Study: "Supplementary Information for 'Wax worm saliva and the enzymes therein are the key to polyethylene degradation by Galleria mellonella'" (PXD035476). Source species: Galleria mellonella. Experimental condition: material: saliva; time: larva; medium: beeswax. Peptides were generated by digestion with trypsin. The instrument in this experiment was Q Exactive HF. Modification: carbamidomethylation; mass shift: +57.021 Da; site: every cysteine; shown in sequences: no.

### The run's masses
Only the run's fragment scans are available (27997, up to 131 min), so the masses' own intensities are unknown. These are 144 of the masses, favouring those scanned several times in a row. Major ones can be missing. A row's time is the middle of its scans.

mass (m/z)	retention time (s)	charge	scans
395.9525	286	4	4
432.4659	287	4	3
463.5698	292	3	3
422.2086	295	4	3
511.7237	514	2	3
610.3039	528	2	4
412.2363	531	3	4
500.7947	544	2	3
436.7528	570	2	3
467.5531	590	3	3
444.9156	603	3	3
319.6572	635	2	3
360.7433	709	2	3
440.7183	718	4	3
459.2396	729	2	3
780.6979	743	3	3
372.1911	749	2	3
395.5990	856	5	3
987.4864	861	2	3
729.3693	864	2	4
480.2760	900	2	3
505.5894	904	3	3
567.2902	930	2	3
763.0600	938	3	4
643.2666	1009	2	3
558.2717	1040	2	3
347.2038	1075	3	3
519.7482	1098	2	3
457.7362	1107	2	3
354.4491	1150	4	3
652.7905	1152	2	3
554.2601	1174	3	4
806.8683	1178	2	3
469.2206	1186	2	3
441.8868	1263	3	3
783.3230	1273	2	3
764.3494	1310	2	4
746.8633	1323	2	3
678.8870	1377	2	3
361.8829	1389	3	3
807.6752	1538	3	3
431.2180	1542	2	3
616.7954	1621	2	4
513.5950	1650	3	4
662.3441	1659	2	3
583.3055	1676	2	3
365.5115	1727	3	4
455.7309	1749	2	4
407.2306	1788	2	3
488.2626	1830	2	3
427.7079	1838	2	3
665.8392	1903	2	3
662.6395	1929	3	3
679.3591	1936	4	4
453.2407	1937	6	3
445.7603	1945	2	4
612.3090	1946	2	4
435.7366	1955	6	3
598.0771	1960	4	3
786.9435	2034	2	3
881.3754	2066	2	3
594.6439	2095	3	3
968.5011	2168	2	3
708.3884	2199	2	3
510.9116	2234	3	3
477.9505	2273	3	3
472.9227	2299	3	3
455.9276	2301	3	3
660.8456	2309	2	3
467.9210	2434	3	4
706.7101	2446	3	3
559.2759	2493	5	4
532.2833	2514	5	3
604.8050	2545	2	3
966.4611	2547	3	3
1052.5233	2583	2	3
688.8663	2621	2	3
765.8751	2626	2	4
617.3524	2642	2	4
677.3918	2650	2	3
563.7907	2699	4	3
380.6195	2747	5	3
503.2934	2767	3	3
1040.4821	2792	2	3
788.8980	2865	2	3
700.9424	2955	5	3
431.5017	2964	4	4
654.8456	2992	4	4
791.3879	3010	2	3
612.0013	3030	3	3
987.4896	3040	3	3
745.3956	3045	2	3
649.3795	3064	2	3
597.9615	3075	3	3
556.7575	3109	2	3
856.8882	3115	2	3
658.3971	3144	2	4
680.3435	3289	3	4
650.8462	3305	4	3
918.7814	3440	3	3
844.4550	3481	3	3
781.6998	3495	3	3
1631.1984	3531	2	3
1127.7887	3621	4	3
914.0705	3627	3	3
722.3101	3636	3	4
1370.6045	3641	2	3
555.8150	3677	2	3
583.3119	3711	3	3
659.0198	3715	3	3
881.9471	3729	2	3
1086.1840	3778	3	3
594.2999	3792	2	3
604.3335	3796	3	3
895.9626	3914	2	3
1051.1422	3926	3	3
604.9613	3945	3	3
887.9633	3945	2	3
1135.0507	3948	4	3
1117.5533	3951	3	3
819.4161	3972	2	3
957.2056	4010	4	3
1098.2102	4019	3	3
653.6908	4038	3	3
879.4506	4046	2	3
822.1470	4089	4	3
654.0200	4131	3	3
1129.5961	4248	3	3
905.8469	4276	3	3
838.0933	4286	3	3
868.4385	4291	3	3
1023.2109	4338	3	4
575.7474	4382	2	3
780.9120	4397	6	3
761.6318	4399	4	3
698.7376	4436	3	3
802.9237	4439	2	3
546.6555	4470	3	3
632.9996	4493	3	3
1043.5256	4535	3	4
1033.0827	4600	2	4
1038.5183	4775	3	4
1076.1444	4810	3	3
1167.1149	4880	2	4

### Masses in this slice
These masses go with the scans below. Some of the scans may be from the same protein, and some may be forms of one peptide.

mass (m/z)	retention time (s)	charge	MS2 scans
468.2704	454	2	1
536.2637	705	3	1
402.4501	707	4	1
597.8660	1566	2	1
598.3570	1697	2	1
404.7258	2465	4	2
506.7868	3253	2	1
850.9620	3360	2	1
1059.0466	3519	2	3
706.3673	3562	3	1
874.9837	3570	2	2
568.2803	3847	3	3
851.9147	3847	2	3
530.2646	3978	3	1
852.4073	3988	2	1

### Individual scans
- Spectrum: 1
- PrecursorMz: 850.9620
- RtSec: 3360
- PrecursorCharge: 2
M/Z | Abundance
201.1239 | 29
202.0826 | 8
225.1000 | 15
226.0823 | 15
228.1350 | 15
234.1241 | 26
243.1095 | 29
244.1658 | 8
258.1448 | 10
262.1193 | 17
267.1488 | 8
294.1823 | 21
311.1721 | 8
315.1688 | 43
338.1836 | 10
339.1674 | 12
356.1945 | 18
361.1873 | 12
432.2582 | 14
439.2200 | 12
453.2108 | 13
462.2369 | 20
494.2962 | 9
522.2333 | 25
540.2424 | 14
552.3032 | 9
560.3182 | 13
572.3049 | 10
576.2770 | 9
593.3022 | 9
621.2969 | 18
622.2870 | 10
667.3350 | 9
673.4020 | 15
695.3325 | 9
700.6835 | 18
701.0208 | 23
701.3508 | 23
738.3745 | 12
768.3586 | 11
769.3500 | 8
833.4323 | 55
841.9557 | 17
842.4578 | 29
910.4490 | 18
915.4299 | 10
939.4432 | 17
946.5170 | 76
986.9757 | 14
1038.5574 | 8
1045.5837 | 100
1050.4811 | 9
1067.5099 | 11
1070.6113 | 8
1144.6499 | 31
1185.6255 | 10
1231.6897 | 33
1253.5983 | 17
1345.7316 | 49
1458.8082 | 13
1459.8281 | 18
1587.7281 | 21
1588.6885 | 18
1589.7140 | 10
Peptide call: QNLNSVVICLQSLGR
Certainty: 99%
Protein: Transgelin (LOC113510625, A0A6J1WGG7)
Marked peaks: 1045.58 y_9, 946.52 y_8, 833.43 y_7, 1345.73 y_12, 315.17 int. LNS, 1231.69 y_11, 1144.65 y_10, 243.11 b_2, 842.46 parent-H2O++ isotope, 201.12 int. SL, 356.19 b_3, 841.96 parent-H2O++, 228.14 int. NL, 673.40 y_6, 225.10 b_2-H2O, 226.08 b_2-NH3, 540.24 b_5-NH3, 432.26 y_4, 560.32 y_5, 1458.81 y_13, 453.21 b_4-NH3, 339.17 b_3-NH3, 738.37 b_7-NH3, 338.18 b_3-H2O, 258.14 int. SLG, 202.08 int. NS

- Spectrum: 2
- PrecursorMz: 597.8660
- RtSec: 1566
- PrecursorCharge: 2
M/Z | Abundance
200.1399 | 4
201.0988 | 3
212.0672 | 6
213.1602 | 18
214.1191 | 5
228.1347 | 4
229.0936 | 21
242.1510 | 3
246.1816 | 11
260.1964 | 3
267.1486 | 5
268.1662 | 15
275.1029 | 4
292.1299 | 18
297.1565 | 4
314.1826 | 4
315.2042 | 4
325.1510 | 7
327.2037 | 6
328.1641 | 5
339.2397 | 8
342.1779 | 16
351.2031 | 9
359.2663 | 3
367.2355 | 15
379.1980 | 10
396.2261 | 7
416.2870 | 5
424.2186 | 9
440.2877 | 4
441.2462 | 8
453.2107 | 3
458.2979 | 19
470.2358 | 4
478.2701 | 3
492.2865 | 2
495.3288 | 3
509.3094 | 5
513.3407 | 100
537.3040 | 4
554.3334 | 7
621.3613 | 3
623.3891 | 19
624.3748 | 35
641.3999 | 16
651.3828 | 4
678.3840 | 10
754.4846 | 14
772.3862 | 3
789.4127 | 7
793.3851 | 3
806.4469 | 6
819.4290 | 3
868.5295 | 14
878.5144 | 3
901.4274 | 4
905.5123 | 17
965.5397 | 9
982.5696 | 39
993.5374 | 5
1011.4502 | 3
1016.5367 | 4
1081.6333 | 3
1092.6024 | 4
Peptide call: LVNNIQPGLVK
Certainty: 99%
Protein: Transgelin (LOC113510625, A0A6J1WGG7)
Marked peaks: 513.34 y_5, 982.57 y_9, 624.37 y_6-NH3, 229.09 int. NN, 213.16 b_2, 342.18 int. NNI, 641.40 y_6, 367.24 int. PGLV, 268.17 int. PGL, 868.53 y_8, 754.48 y_7, 246.18 y_2, 424.22 b_4-NH3, 965.54 y_9-NH3, 441.25 b_4, 396.23 int. IQPG, 554.33 b_5, 327.20 b_3, 214.12 int. VN, 416.29 y_4, 328.16 int. VNN, 470.24 int. NNIQ, 200.14 int. NI-CO, 228.13 int. NI, 537.30 b_5-NH3, 1081.63 y_10, 201.10 int. NN-CO, 359.27 y_3, 242.15 int. IQ
Apparently also in the isolation window: YQVQGYPTIK/2 at m/z 598.82, with 260.20 y_2, 292.13 b_2, 458.30 y_4, 621.36 y_5, 678.38 y_6, 806.45 y_7, 905.51 y_8

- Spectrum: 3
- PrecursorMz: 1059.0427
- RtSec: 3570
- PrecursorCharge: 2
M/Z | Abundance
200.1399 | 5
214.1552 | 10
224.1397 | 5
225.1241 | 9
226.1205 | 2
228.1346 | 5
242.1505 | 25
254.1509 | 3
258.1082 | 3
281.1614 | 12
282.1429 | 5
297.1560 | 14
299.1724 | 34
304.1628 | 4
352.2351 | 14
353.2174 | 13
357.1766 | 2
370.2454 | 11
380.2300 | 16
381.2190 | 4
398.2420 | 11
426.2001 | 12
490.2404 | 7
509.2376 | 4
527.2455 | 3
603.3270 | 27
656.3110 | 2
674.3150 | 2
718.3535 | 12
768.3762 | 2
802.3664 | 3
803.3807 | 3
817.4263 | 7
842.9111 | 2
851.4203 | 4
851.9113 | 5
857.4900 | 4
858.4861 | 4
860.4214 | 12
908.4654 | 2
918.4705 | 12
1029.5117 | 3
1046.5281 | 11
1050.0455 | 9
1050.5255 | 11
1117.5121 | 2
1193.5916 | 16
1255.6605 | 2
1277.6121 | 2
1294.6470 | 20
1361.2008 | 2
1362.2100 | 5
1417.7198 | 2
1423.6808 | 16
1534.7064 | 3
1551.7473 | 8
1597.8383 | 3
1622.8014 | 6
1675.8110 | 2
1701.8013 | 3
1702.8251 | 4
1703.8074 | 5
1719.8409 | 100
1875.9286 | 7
Peptide call: QLGVPAQETFQTVDLWER
Certainty: 99%
Protein: Transgelin (LOC113510625, A0A6J1WGG7)
Marked peaks: 1719.84 y_14, 299.17 b_3, 603.33 y_4, 242.15 b_2, 1294.65 y_10, 1193.59 y_9, 380.23 b_4-H2O, 1423.68 y_11, 297.16 int. PAQ, 281.16 b_3-H2O, 860.42 y_14++, 918.47 y_7, 426.20 int. PAQE, 718.35 y_5, 1050.53 parent-NH3++, 398.24 b_4, 1046.53 y_8, 370.25 a_4, 214.16 a_2, 225.12 b_2-NH3, 1551.75 y_12, 490.24 y_3, 817.43 y_6, 1875.93 y_16, 851.91 y_14-NH3++, 282.14 b_3-NH3, 224.14 b_2-H2O, 1702.83 y_14-NH3, 851.42 y_14-H2O++, 304.16 y_2, 1029.51 y_8-NH3, 527.25 int. PAQET, 803.38 y_13-NH3++, 258.11 int. QE, 254.15 int. GVP, 674.32 int. PAQETF, 1277.61 y_10-NH3

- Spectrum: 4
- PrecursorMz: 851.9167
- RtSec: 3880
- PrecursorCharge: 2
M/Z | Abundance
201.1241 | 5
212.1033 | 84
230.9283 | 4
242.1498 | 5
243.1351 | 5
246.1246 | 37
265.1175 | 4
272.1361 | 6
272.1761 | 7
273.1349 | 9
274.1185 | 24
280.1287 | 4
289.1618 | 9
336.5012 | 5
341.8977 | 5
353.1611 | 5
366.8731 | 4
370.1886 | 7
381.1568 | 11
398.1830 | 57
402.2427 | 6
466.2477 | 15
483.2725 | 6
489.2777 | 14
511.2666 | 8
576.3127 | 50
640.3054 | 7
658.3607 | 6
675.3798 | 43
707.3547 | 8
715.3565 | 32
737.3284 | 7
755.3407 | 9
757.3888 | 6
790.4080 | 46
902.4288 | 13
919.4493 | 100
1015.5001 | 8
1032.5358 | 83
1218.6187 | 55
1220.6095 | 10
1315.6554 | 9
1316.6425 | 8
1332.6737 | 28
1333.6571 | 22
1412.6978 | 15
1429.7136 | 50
Peptide call: SWPNWLEDVSSIRN
Certainty: 99%
Protein: Peptidoglycan-recognition protein (LOC113519541, A0ABM3MX55)
Marked peaks: 919.45 y_8, 212.10 int. PN, 1032.54 y_9, 398.18 int. WPN, 1218.62 y_10, 576.31 y_5, 1429.71 y_12, 790.41 y_7, 675.38 y_6, 246.12 a_2, 715.36 y_12++, 1332.67 y_11, 274.12 b_2, 1412.70 y_12-NH3, 489.28 y_4, 902.43 y_8-NH3, 755.34 int. PNWLED, 289.16 y_2, 511.27 int. PNWL, 1015.50 y_9-NH3, 658.36 y_6-NH3, 272.14 y_2-NH3, 402.24 y_3, 353.16 b_3-H2O, 243.14 int. LE, 201.12 int. SI

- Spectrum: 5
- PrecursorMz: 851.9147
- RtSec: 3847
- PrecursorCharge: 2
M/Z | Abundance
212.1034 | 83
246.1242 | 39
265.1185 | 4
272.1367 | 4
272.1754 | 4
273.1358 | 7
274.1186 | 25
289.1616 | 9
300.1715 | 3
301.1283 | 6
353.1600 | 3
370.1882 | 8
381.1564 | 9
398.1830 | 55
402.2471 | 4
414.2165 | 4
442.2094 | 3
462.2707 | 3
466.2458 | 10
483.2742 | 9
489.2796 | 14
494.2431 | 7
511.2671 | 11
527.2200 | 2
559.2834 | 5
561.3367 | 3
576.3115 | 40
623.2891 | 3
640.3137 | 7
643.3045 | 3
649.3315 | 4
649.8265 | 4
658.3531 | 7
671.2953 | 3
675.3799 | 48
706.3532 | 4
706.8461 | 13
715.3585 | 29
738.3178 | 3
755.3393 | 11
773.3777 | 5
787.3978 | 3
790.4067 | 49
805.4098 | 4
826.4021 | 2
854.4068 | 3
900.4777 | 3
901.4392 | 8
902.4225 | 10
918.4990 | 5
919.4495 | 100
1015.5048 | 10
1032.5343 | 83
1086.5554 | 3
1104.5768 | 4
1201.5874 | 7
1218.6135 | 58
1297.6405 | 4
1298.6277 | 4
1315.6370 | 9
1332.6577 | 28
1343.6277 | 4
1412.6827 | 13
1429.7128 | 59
Same precursor as scan 4. The peaks in common include scan 4's y_6, y_7, y_8, y_9, y_10, y_11, y_12 and y_12++.
Peptide call: SWPNWLEDVSSIRN
Certainty: 99%
Protein: Peptidoglycan-recognition protein (LOC113519541, A0ABM3MX55)
Marked peaks: 919.45 y_8, 1032.53 y_9, 212.10 int. PN, 1429.71 y_12, 1218.61 y_10, 398.18 int. WPN, 790.41 y_7, 675.38 y_6, 576.31 y_5, 246.12 a_2, 715.36 y_12++, 1332.66 y_11, 274.12 b_2, 489.28 y_4, 706.85 y_12-NH3++, 1412.68 y_12-NH3, 511.27 int. PNWL, 755.34 int. PNWLED, 902.42 y_8-NH3, 1015.50 y_9-NH3, 1315.64 y_11-NH3, 289.16 y_2, 901.44 y_8-H2O, 1201.59 y_10-NH3, 640.31 int. PNWLE, 273.14 int. NW-CO, 658.35 y_6-NH3, 301.13 int. NW, 773.38 y_7-NH3, 559.28 y_5-NH3, 272.14 y_2-NH3, 402.25 y_3, 272.18 int. WL-CO, 706.35 y_12-H2O++, 414.22 int. NWL, 353.16 b_3-H2O, 300.17 int. WL, 643.30 a_5, 671.30 b_5

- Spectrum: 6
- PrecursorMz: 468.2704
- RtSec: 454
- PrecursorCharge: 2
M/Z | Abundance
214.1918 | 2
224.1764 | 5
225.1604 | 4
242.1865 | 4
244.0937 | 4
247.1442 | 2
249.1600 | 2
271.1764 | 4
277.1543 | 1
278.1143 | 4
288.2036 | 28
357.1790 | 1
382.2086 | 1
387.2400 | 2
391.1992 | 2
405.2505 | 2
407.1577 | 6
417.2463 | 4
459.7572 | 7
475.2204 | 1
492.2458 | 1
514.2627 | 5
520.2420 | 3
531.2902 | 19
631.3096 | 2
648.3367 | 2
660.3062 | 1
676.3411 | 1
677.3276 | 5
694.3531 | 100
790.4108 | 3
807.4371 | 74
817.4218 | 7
Peptide call: KLYNEIR
Certainty: 99%
Protein: Peptidoglycan-recognition protein (LOC113519541, A0ABM3MX55)
Marked peaks: 694.35 y_5, 807.44 y_6, 288.20 y_2, 531.29 y_4, 459.76 parent-NH3++, 407.16 int. YNE, 224.18 b_2-H2O, 677.33 y_5-NH3, 514.26 y_4-NH3, 417.25 y_3, 278.11 int. YN, 271.18 y_2-NH3, 225.16 b_2-NH3, 242.19 b_2, 244.09 int. NE, 520.24 int. LYNE, 790.41 y_6-NH3, 214.19 a_2, 387.24 b_3-H2O, 249.16 int. LY-CO, 391.20 int. LYN, 648.34 b_5, 405.25 b_3, 631.31 b_5-NH3, 357.18 int. NEI, 277.15 int. LY, 676.34 y_5-H2O

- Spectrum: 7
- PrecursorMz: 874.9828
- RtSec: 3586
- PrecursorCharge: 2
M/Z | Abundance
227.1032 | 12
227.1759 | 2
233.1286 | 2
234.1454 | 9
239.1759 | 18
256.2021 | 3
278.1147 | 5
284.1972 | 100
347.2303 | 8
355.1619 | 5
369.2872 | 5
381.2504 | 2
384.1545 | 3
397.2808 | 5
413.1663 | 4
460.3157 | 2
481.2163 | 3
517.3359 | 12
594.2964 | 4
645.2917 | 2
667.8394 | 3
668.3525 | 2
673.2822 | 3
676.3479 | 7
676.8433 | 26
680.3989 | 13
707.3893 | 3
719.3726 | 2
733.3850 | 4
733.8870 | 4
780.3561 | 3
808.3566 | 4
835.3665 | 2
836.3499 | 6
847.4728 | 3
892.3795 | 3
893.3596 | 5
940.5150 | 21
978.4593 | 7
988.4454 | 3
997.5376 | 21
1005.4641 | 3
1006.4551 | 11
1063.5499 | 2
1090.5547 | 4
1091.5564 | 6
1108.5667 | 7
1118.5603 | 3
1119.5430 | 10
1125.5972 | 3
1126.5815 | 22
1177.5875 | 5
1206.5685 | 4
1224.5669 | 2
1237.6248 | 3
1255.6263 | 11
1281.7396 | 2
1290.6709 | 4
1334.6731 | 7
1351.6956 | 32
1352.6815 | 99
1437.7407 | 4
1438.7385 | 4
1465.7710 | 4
Peptide call: GLIIPEQGPYYGILSK isolated at M+1
Certainty: 90%
Protein: Arylphorin (LOC113516268, Q24995)
Marked peaks: 284.20 b_3, 1351.70 y_12, 676.84 y_12++ isotope, 940.52 y_8, 997.54 y_9, 680.40 y_6, 517.34 y_5, 227.10 int. PE, 234.15 y_2, 347.23 y_3, 1108.57 y_10-NH3, 1334.67 y_12-NH3, 676.35 y_12++, 355.16 int. PEQ, 397.28 b_4, 369.29 a_4, 594.30 int. PYYGI, 1125.60 y_10, 384.15 int. YYG, 667.84 y_12-NH3++, 256.20 a_3, 460.32 y_4, 227.18 int. LI

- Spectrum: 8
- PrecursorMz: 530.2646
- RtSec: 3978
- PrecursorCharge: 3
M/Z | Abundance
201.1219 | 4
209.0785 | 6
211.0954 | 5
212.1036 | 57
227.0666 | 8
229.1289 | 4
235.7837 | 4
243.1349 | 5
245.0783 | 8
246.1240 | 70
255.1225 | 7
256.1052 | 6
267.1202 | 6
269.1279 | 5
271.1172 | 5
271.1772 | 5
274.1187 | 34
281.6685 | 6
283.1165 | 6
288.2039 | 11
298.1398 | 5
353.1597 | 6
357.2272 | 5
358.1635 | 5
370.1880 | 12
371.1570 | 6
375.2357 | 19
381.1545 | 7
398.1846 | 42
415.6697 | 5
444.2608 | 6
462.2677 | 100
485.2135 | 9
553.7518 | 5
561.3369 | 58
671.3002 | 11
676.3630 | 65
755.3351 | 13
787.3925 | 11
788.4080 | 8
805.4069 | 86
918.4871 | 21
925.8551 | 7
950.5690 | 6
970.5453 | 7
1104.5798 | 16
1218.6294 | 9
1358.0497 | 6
Against scan 5, the neutral mass is about 114.04 Da lighter. Shared peaks include that scan's b_2 and b_5. Shifted by that mass: scan 5's y_3 to 288.20 (y_2 here), y_4 to 375.24 (y_3 here), y_5 to 462.27 (y_4 here), y_6 to 561.34 (y_5 here), y_7 to 676.36 (y_6 here).
Peptide call: SWPNWLEDVSSIR
Certainty: 99%
Protein: Peptidoglycan-recognition protein (LOC113519541, A0ABM3MX55)
Marked peaks: 462.27 y_4, 805.41 y_7, 246.12 a_2, 676.36 y_6, 561.34 y_5, 212.10 int. PN, 398.18 int. WPN, 274.12 b_2, 918.49 y_8, 375.24 y_3, 1104.58 y_9, 755.34 int. PNWLED, 671.30 b_5, 787.39 y_7-H2O, 288.20 y_2, 485.21 b_4, 245.08 int. ED, 227.07 int. ED-H2O, 444.26 y_4-H2O, 256.11 b_2-H2O, 353.16 b_3-H2O, 357.23 y_3-H2O, 243.13 int. LE, 358.16 int. LED, 271.18 y_2-NH3, 201.12 int. SI

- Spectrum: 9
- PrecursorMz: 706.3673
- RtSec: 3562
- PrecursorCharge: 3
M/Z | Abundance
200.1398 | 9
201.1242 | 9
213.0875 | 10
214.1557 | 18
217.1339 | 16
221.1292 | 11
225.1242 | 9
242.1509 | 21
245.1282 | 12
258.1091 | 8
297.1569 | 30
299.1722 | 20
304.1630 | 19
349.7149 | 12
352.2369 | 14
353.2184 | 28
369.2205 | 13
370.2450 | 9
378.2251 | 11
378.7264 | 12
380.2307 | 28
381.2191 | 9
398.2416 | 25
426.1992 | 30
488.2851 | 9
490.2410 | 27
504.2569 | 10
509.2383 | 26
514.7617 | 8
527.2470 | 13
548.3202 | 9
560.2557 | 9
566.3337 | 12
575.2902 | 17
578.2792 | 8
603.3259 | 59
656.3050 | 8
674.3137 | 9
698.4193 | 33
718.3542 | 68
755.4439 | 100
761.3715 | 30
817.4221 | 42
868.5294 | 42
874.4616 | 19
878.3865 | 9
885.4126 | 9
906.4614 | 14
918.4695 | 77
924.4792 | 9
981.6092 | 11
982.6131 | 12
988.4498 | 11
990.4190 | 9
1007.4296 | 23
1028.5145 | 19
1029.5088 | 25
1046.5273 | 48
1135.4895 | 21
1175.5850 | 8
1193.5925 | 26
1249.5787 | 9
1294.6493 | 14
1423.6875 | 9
The same neutral mass as scan 3, in a different charge state and at about the same time. The peaks in common include that scan's y_4, y_5, y_6, y_7, y_8, y_9, y_10 and y_11.
Peptide call: QLGVPAQETFQTVDLWER
Certainty: 90%
Protein: Transgelin (LOC113510625, A0A6J1WGG7)
Marked peaks: 918.47 y_7, 718.35 y_5, 603.33 y_4, 1046.53 y_8, 817.42 y_6, 297.16 int. PAQ, 426.20 int. PAQE, 380.23 b_4-H2O, 490.24 y_3, 1193.59 y_9, 398.24 b_4, 1029.51 y_8-NH3, 242.15 b_2, 299.17 b_3, 1028.51 y_8-H2O, 304.16 y_2, 214.16 a_2, 1294.65 y_10, 906.46 b_9-H2O, 527.25 int. PAQET, 566.33 b_6, 201.12 int. TV, 924.48 b_9, 674.31 int. PAQETF, 548.32 b_6-H2O, 225.12 b_2-NH3, 370.25 a_4, 1423.69 y_11, 258.11 int. QE, 514.76 y_8-H2O++, 1175.59 y_9-H2O

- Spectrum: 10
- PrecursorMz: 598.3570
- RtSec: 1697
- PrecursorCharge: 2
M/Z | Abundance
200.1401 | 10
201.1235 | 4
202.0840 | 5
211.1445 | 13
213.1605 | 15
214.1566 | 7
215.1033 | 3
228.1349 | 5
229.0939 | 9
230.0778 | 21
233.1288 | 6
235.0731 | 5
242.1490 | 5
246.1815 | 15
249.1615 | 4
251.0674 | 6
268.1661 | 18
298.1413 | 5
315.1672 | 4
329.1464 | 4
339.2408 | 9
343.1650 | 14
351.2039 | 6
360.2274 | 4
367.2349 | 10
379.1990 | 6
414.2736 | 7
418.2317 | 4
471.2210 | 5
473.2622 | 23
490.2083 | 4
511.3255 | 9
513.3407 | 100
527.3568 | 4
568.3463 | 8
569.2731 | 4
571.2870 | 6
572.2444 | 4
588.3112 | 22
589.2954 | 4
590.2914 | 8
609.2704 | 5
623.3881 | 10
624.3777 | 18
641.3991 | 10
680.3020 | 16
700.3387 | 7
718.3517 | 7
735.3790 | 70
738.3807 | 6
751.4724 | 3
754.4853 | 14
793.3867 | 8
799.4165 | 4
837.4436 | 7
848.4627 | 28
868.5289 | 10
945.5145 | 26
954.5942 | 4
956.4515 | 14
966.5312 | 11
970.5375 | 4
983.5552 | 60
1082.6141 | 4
Against scan 2, the neutral mass is about 0.98 Da heavier. Shared peaks include scan 2's b_2, y_2, y_5, y_6, y_7 and y_8. Shifted by that mass: that scan's y_9 to 983.56, y_10 to 1082.61.
Peptide call: LVN(deam)NIQPGLVK
Certainty: 95%
Other possibilities: LVNN(deam)IQPGLVK - 5%
Positional isomers that this scan does not fully resolve.
Protein: Transgelin (LOC113510625, A0A6J1WGG7)
Marked peaks (top candidate): 513.34 y_5, 983.56 y_9, 268.17 int. PGL, 624.38 y_6-NH3, 213.16 b_2, 246.18 y_2, 754.49 y_7, 343.17 int. N(deam)NI, 966.53 y_9-NH3, 367.23 int. PGLV, 868.53 y_8, 641.40 y_6, 837.44 b_8, 471.22 int. N(deam)NIQ, 1082.61 y_10, 329.15 int. VN(deam)N

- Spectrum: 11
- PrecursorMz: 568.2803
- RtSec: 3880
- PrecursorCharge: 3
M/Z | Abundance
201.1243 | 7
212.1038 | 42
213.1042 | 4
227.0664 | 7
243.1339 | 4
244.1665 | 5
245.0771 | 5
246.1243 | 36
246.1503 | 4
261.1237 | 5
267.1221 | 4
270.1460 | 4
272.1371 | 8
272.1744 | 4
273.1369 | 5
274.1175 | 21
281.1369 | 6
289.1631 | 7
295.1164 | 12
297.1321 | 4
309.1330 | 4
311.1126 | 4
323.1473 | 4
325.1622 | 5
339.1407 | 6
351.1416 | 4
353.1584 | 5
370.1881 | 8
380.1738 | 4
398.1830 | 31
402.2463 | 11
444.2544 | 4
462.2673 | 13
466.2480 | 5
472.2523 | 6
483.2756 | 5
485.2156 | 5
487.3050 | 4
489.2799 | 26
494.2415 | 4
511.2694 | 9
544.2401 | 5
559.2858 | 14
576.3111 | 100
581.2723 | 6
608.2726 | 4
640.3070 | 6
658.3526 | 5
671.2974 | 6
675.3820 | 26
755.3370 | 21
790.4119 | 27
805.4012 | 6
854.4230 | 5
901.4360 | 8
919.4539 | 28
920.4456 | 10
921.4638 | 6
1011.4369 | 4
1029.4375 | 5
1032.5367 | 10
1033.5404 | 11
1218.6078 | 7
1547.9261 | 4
The same neutral mass as scan 4, at another charge and at about the same time. Shared peaks include that scan's y_3, y_4, y_5, y_6, y_7, y_8, y_9 and y_10.
Peptide call: SWPNWLEDVSSIRN
Certainty: 99%
Protein: Peptidoglycan-recognition protein (LOC113519541, A0ABM3MX55)
Marked peaks: 576.31 y_5, 212.10 int. PN, 246.12 a_2, 398.18 int. WPN, 919.45 y_8, 790.41 y_7, 675.38 y_6, 489.28 y_4, 755.34 int. PNWLED, 274.12 b_2, 559.29 y_5-NH3, 1033.54 y_9 isotope, 402.25 y_3, 1032.54 y_9, 511.27 int. PNWL, 901.44 y_8-H2O, 272.14 y_2-NH3, 1218.61 y_10, 201.12 int. SI, 227.07 int. ED-H2O, 289.16 y_2, 472.25 y_4-NH3, 671.30 b_5, 640.31 int. PNWLE, 353.16 b_3-H2O, 544.24 int. WLED, 245.08 int. ED, 485.22 b_4, 658.35 y_6-NH3, 1011.44 b_8-NH3, 243.13 int. LE

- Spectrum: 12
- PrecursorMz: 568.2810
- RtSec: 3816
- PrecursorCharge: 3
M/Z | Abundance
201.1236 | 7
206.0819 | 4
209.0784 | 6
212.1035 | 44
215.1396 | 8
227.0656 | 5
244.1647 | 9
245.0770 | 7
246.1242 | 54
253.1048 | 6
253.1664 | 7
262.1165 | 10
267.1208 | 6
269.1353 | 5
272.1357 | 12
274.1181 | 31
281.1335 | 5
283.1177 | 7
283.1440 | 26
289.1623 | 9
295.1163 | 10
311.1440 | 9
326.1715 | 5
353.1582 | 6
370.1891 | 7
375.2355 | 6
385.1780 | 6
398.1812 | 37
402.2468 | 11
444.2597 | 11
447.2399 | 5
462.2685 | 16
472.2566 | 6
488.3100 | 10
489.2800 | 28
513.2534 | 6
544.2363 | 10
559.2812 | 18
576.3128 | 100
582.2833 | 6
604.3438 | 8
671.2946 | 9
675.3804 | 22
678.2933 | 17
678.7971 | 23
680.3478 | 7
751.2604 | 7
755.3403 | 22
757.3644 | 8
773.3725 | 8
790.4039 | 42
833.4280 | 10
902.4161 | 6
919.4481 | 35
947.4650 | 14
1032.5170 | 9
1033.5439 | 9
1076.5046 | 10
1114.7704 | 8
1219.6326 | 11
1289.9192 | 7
Same precursor as scan 11. Shared peaks include scan 11's b_5, y_2, y_3, y_4, y_5, y_6, y_7 and y_8.
Peptide call: SWPNWLEDVSSIRN
Certainty: 99%
Protein: Peptidoglycan-recognition protein (LOC113519541, A0ABM3MX55)
Marked peaks: 576.31 y_5, 246.12 a_2, 212.10 int. PN, 790.40 y_7, 398.18 int. WPN, 919.45 y_8, 274.12 b_2, 489.28 y_4, 755.34 int. PNWLED, 675.38 y_6, 559.28 y_5-NH3, 272.14 y_2-NH3, 402.25 y_3, 444.26 int. SSIR, 289.16 y_2, 671.29 b_5, 773.37 y_7-NH3, 245.08 int. ED, 201.12 int. SI, 353.16 b_3-H2O, 902.42 y_8-NH3, 472.26 y_4-NH3, 227.07 int. ED-H2O

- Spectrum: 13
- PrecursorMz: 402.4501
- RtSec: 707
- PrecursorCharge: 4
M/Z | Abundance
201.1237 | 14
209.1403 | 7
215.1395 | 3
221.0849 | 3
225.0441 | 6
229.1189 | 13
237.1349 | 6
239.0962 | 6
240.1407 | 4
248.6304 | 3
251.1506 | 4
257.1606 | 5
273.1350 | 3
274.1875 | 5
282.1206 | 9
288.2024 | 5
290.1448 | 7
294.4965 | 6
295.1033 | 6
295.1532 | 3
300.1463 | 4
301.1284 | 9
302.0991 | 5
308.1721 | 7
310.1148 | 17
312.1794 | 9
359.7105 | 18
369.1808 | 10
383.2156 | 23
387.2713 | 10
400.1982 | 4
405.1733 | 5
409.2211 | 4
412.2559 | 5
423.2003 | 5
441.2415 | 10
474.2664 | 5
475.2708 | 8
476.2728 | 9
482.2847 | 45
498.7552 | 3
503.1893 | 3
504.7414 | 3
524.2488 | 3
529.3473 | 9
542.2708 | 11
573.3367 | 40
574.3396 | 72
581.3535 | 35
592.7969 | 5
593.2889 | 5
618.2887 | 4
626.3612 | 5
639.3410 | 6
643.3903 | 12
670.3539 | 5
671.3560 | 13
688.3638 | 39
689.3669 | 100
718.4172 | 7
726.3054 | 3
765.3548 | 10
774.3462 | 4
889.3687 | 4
Peptide call: N(deam)GHLTSDYHVVAHR
Certainty: 95%
Protein: Peptidoglycan-recognition protein (LOC113519541, A0ABM3MX55)
Marked peaks: 482.28 y_4, 581.35 y_5, 383.22 y_3, 359.71 y_6++, 310.11 b_3, 542.27 y_9++, 441.24 y_7++, 312.18 y_2, 282.12 a_3, 718.42 y_6, 308.17 int. GHL, 294.50 y_7+++, 592.80 y_10++, 423.20 b_4, 240.14 y_6+++, 400.20 int. YHV, 409.22 int. GHLT, 889.37 b_8, 498.76 y_8++, 503.19 int. SDYH, 726.31 b_7, 295.15 y_2-NH3, 524.25 b_5

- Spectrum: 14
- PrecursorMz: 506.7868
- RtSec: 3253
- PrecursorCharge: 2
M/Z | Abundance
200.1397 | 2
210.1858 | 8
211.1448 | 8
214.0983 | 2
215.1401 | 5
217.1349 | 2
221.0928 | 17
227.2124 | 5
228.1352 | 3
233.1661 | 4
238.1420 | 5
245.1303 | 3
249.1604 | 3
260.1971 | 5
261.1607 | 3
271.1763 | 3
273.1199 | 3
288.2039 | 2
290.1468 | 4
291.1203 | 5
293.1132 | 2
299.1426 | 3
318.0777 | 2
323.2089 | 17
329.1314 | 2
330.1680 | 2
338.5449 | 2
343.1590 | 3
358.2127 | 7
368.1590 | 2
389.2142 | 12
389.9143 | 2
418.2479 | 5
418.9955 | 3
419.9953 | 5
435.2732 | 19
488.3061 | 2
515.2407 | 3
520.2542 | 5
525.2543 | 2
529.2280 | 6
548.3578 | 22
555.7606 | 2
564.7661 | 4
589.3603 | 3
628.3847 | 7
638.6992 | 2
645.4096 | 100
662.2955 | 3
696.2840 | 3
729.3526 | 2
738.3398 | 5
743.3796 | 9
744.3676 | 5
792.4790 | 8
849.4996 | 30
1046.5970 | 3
Peptide call: YGFPLFIR
Certainty: 99%
Protein: Probable salivary secreted peptide (LOC113512681, A0A6J1WF21)
Marked peaks: 645.41 y_5, 849.50 y_7, 548.36 y_4, 435.27 y_3, 323.21 y_5++, 221.09 b_2, 211.14 int. PL, 792.48 y_6, 358.21 int. FPL, 628.38 y_5-NH3, 418.25 y_3-NH3, 233.17 int. LF-CO, 261.16 int. LF, 271.18 y_2-NH3, 245.13 int. FP, 217.13 int. FP-CO, 288.20 y_2, 368.16 b_3

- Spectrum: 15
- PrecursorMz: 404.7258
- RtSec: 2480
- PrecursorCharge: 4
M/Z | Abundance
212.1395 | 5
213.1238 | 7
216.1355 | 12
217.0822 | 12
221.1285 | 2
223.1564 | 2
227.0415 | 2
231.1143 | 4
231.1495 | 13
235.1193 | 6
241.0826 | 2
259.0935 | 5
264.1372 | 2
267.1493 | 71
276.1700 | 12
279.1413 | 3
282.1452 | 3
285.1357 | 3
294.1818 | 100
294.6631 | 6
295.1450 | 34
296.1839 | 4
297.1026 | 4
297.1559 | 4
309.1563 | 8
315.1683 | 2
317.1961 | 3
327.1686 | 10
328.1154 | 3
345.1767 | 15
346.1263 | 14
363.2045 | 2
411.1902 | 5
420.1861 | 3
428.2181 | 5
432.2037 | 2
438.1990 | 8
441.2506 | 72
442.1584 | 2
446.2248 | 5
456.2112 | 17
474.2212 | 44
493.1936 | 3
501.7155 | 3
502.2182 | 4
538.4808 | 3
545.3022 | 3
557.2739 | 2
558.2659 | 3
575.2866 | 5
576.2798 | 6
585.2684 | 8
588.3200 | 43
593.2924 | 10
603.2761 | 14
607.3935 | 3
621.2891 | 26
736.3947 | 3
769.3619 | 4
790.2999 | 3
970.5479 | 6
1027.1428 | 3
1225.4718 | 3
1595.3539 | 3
Peptide call: unassigned

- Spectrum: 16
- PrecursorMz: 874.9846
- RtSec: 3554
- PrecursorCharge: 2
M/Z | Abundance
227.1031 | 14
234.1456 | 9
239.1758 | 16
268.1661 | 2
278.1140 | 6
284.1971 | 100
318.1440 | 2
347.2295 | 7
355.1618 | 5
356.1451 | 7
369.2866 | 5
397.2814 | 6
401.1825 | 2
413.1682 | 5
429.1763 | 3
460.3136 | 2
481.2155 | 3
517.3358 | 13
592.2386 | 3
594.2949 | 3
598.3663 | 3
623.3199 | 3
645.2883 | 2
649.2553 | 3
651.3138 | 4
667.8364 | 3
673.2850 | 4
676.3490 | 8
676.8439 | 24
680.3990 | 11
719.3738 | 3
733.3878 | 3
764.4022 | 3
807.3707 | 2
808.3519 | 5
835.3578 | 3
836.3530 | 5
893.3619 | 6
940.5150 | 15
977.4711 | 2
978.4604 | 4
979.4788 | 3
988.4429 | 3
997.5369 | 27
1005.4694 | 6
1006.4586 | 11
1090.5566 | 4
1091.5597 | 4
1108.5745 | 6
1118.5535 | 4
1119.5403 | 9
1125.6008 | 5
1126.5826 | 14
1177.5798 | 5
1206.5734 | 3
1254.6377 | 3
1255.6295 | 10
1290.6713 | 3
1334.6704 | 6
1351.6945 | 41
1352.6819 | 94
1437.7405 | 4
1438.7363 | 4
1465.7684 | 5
Peptide call: GLIIPEQGPYYGILSK isolated at M+1
Certainty: 90%
Protein: Arylphorin (LOC113516268, Q24995)
Marked peaks: 284.20 b_3, 1351.69 y_12, 997.54 y_9, 940.52 y_8, 227.10 int. PE, 517.34 y_5, 680.40 y_6, 234.15 y_2, 676.35 y_12++, 347.23 y_3, 1108.57 y_10-NH3, 1334.67 y_12-NH3, 397.28 b_4, 355.16 int. PEQ, 1125.60 y_10, 369.29 a_4, 1254.64 y_11, 667.84 y_12-NH3++, 594.29 int. PYYGI, 460.31 y_4, 318.14 int. GPY

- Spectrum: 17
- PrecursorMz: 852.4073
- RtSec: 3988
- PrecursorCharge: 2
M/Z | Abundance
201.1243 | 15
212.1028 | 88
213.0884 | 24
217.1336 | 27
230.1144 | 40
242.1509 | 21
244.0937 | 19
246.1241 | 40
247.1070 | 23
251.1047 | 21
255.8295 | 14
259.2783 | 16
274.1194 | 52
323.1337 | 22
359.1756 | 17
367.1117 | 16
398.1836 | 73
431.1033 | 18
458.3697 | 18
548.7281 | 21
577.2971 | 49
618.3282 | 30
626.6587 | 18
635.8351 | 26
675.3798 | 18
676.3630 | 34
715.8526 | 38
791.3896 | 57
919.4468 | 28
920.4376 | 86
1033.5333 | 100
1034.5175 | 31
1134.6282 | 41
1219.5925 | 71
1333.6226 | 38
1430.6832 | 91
Compared with scan 12, this peptide measures about 0.98 Da heavier. Recurring here: scan 12's b_2. Moved by the same mass: scan 12's y_5 to 577.30, y_6 to 676.36, y_7 to 791.39, y_8 to 920.44.
Peptide call: SWPNWLEDVSSIRN(deam)
Certainty: 98%
Protein: Peptidoglycan-recognition protein (LOC113519541, A0ABM3MX55)
Marked peaks: 1033.53 y_9, 1430.68 y_12, 212.10 int. PN, 920.44 y_8, 398.18 int. WPN, 1219.59 y_10, 791.39 y_7, 274.12 b_2, 577.30 y_5, 246.12 a_2, 1333.62 y_11, 715.85 y_12++, 676.36 y_6, 201.12 int. SI

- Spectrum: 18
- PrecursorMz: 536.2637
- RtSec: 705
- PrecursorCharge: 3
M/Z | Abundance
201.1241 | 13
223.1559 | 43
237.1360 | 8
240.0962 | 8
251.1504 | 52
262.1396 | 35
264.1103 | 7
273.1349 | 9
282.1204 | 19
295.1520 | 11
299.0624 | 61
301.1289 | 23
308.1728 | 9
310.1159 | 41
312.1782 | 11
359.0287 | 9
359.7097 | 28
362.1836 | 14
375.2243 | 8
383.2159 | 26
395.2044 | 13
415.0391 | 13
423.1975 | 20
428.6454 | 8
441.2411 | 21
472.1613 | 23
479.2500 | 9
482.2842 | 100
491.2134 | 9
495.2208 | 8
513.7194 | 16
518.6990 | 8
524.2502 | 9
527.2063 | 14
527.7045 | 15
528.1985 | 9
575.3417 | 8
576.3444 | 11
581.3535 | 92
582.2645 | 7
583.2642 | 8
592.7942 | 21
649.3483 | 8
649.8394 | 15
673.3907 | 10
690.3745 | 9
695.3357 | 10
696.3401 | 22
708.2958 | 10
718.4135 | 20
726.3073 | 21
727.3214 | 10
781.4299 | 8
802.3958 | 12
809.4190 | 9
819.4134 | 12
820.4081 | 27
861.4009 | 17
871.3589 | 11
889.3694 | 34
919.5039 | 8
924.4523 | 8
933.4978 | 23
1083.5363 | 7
The same neutral mass as scan 13, in a different charge state and at about the same time. Shared peaks include scan 13's y_2, y_3, y_4, y_5, y_6, y_6++, y_7++ and y_10++.
Peptide call: N(deam)GHLTSDYHVVAHR
Certainty: 98%
Protein: Peptidoglycan-recognition protein (LOC113519541, A0ABM3MX55)
Marked peaks: 482.28 y_4, 581.35 y_5, 251.15 int. HL, 223.16 int. HL-CO, 310.12 b_3, 889.37 b_8, 359.71 y_6++, 383.22 y_3, 301.13 int. YH, 441.24 y_7++, 726.31 b_7, 592.79 y_10++, 423.20 b_4, 718.41 y_6, 282.12 a_3, 513.72 b_9++, 395.20 a_4, 871.36 b_8-H2O, 295.15 y_2-NH3, 312.18 y_2, 708.30 b_7-H2O, 524.25 b_5, 273.13 int. YH-CO, 308.17 int. GHL, 237.14 int. HV, 1083.54 y_9

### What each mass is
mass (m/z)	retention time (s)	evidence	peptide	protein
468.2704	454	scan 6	KLYNEIR	Peptidoglycan-recognition protein (A0ABM3MX55)
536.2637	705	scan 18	N(deam)GHLTSDYHVVAHR	Peptidoglycan-recognition protein (A0ABM3MX55)
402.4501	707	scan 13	N(deam)GHLTSDYHVVAHR	Peptidoglycan-recognition protein (A0ABM3MX55)
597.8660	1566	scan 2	LVNNIQPGLVK	Transgelin (A0A6J1WGG7)
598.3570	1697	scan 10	LVN(deam)NIQPGLVK (site uncertain)	Transgelin (A0A6J1WGG7)
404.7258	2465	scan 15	unlabelled	-
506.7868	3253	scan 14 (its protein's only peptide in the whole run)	YGFPLFIR	Probable salivary secreted peptide (A0A6J1WF21) (rests on one peptide)
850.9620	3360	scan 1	QNLNSVVICLQSLGR	Transgelin (A0A6J1WGG7)
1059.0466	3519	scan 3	QLGVPAQETFQTVDLWER	Transgelin (A0A6J1WGG7)
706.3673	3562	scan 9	QLGVPAQETFQTVDLWER	Transgelin (A0A6J1WGG7)
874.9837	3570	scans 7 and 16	GLIIPEQGPYYGILSK isolated at M+1	LOC113516268
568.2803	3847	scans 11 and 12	SWPNWLEDVSSIRN	Peptidoglycan-recognition protein (A0ABM3MX55)
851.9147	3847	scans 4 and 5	SWPNWLEDVSSIRN	Peptidoglycan-recognition protein (A0ABM3MX55)
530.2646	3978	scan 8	SWPNWLEDVSSIR	Peptidoglycan-recognition protein (A0ABM3MX55)
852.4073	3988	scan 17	SWPNWLEDVSSIRN(deam)	Peptidoglycan-recognition protein (A0ABM3MX55)

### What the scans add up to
- Scans 1, 2, 3, 9 and 10: 3 peptides of Transgelin (LOC113510625, A0A6J1WGG7). These scans cover residues 65-75 and 99-131 of its 188 residues.
- Scans 4, 5, 6, 8, 11, 12, 13, 17 and 18: 4 peptides of Peptidoglycan-recognition protein (LOC113519541, A0ABM3MX55). These scans cover residues 148-161 and 172-192 of its 192 residues.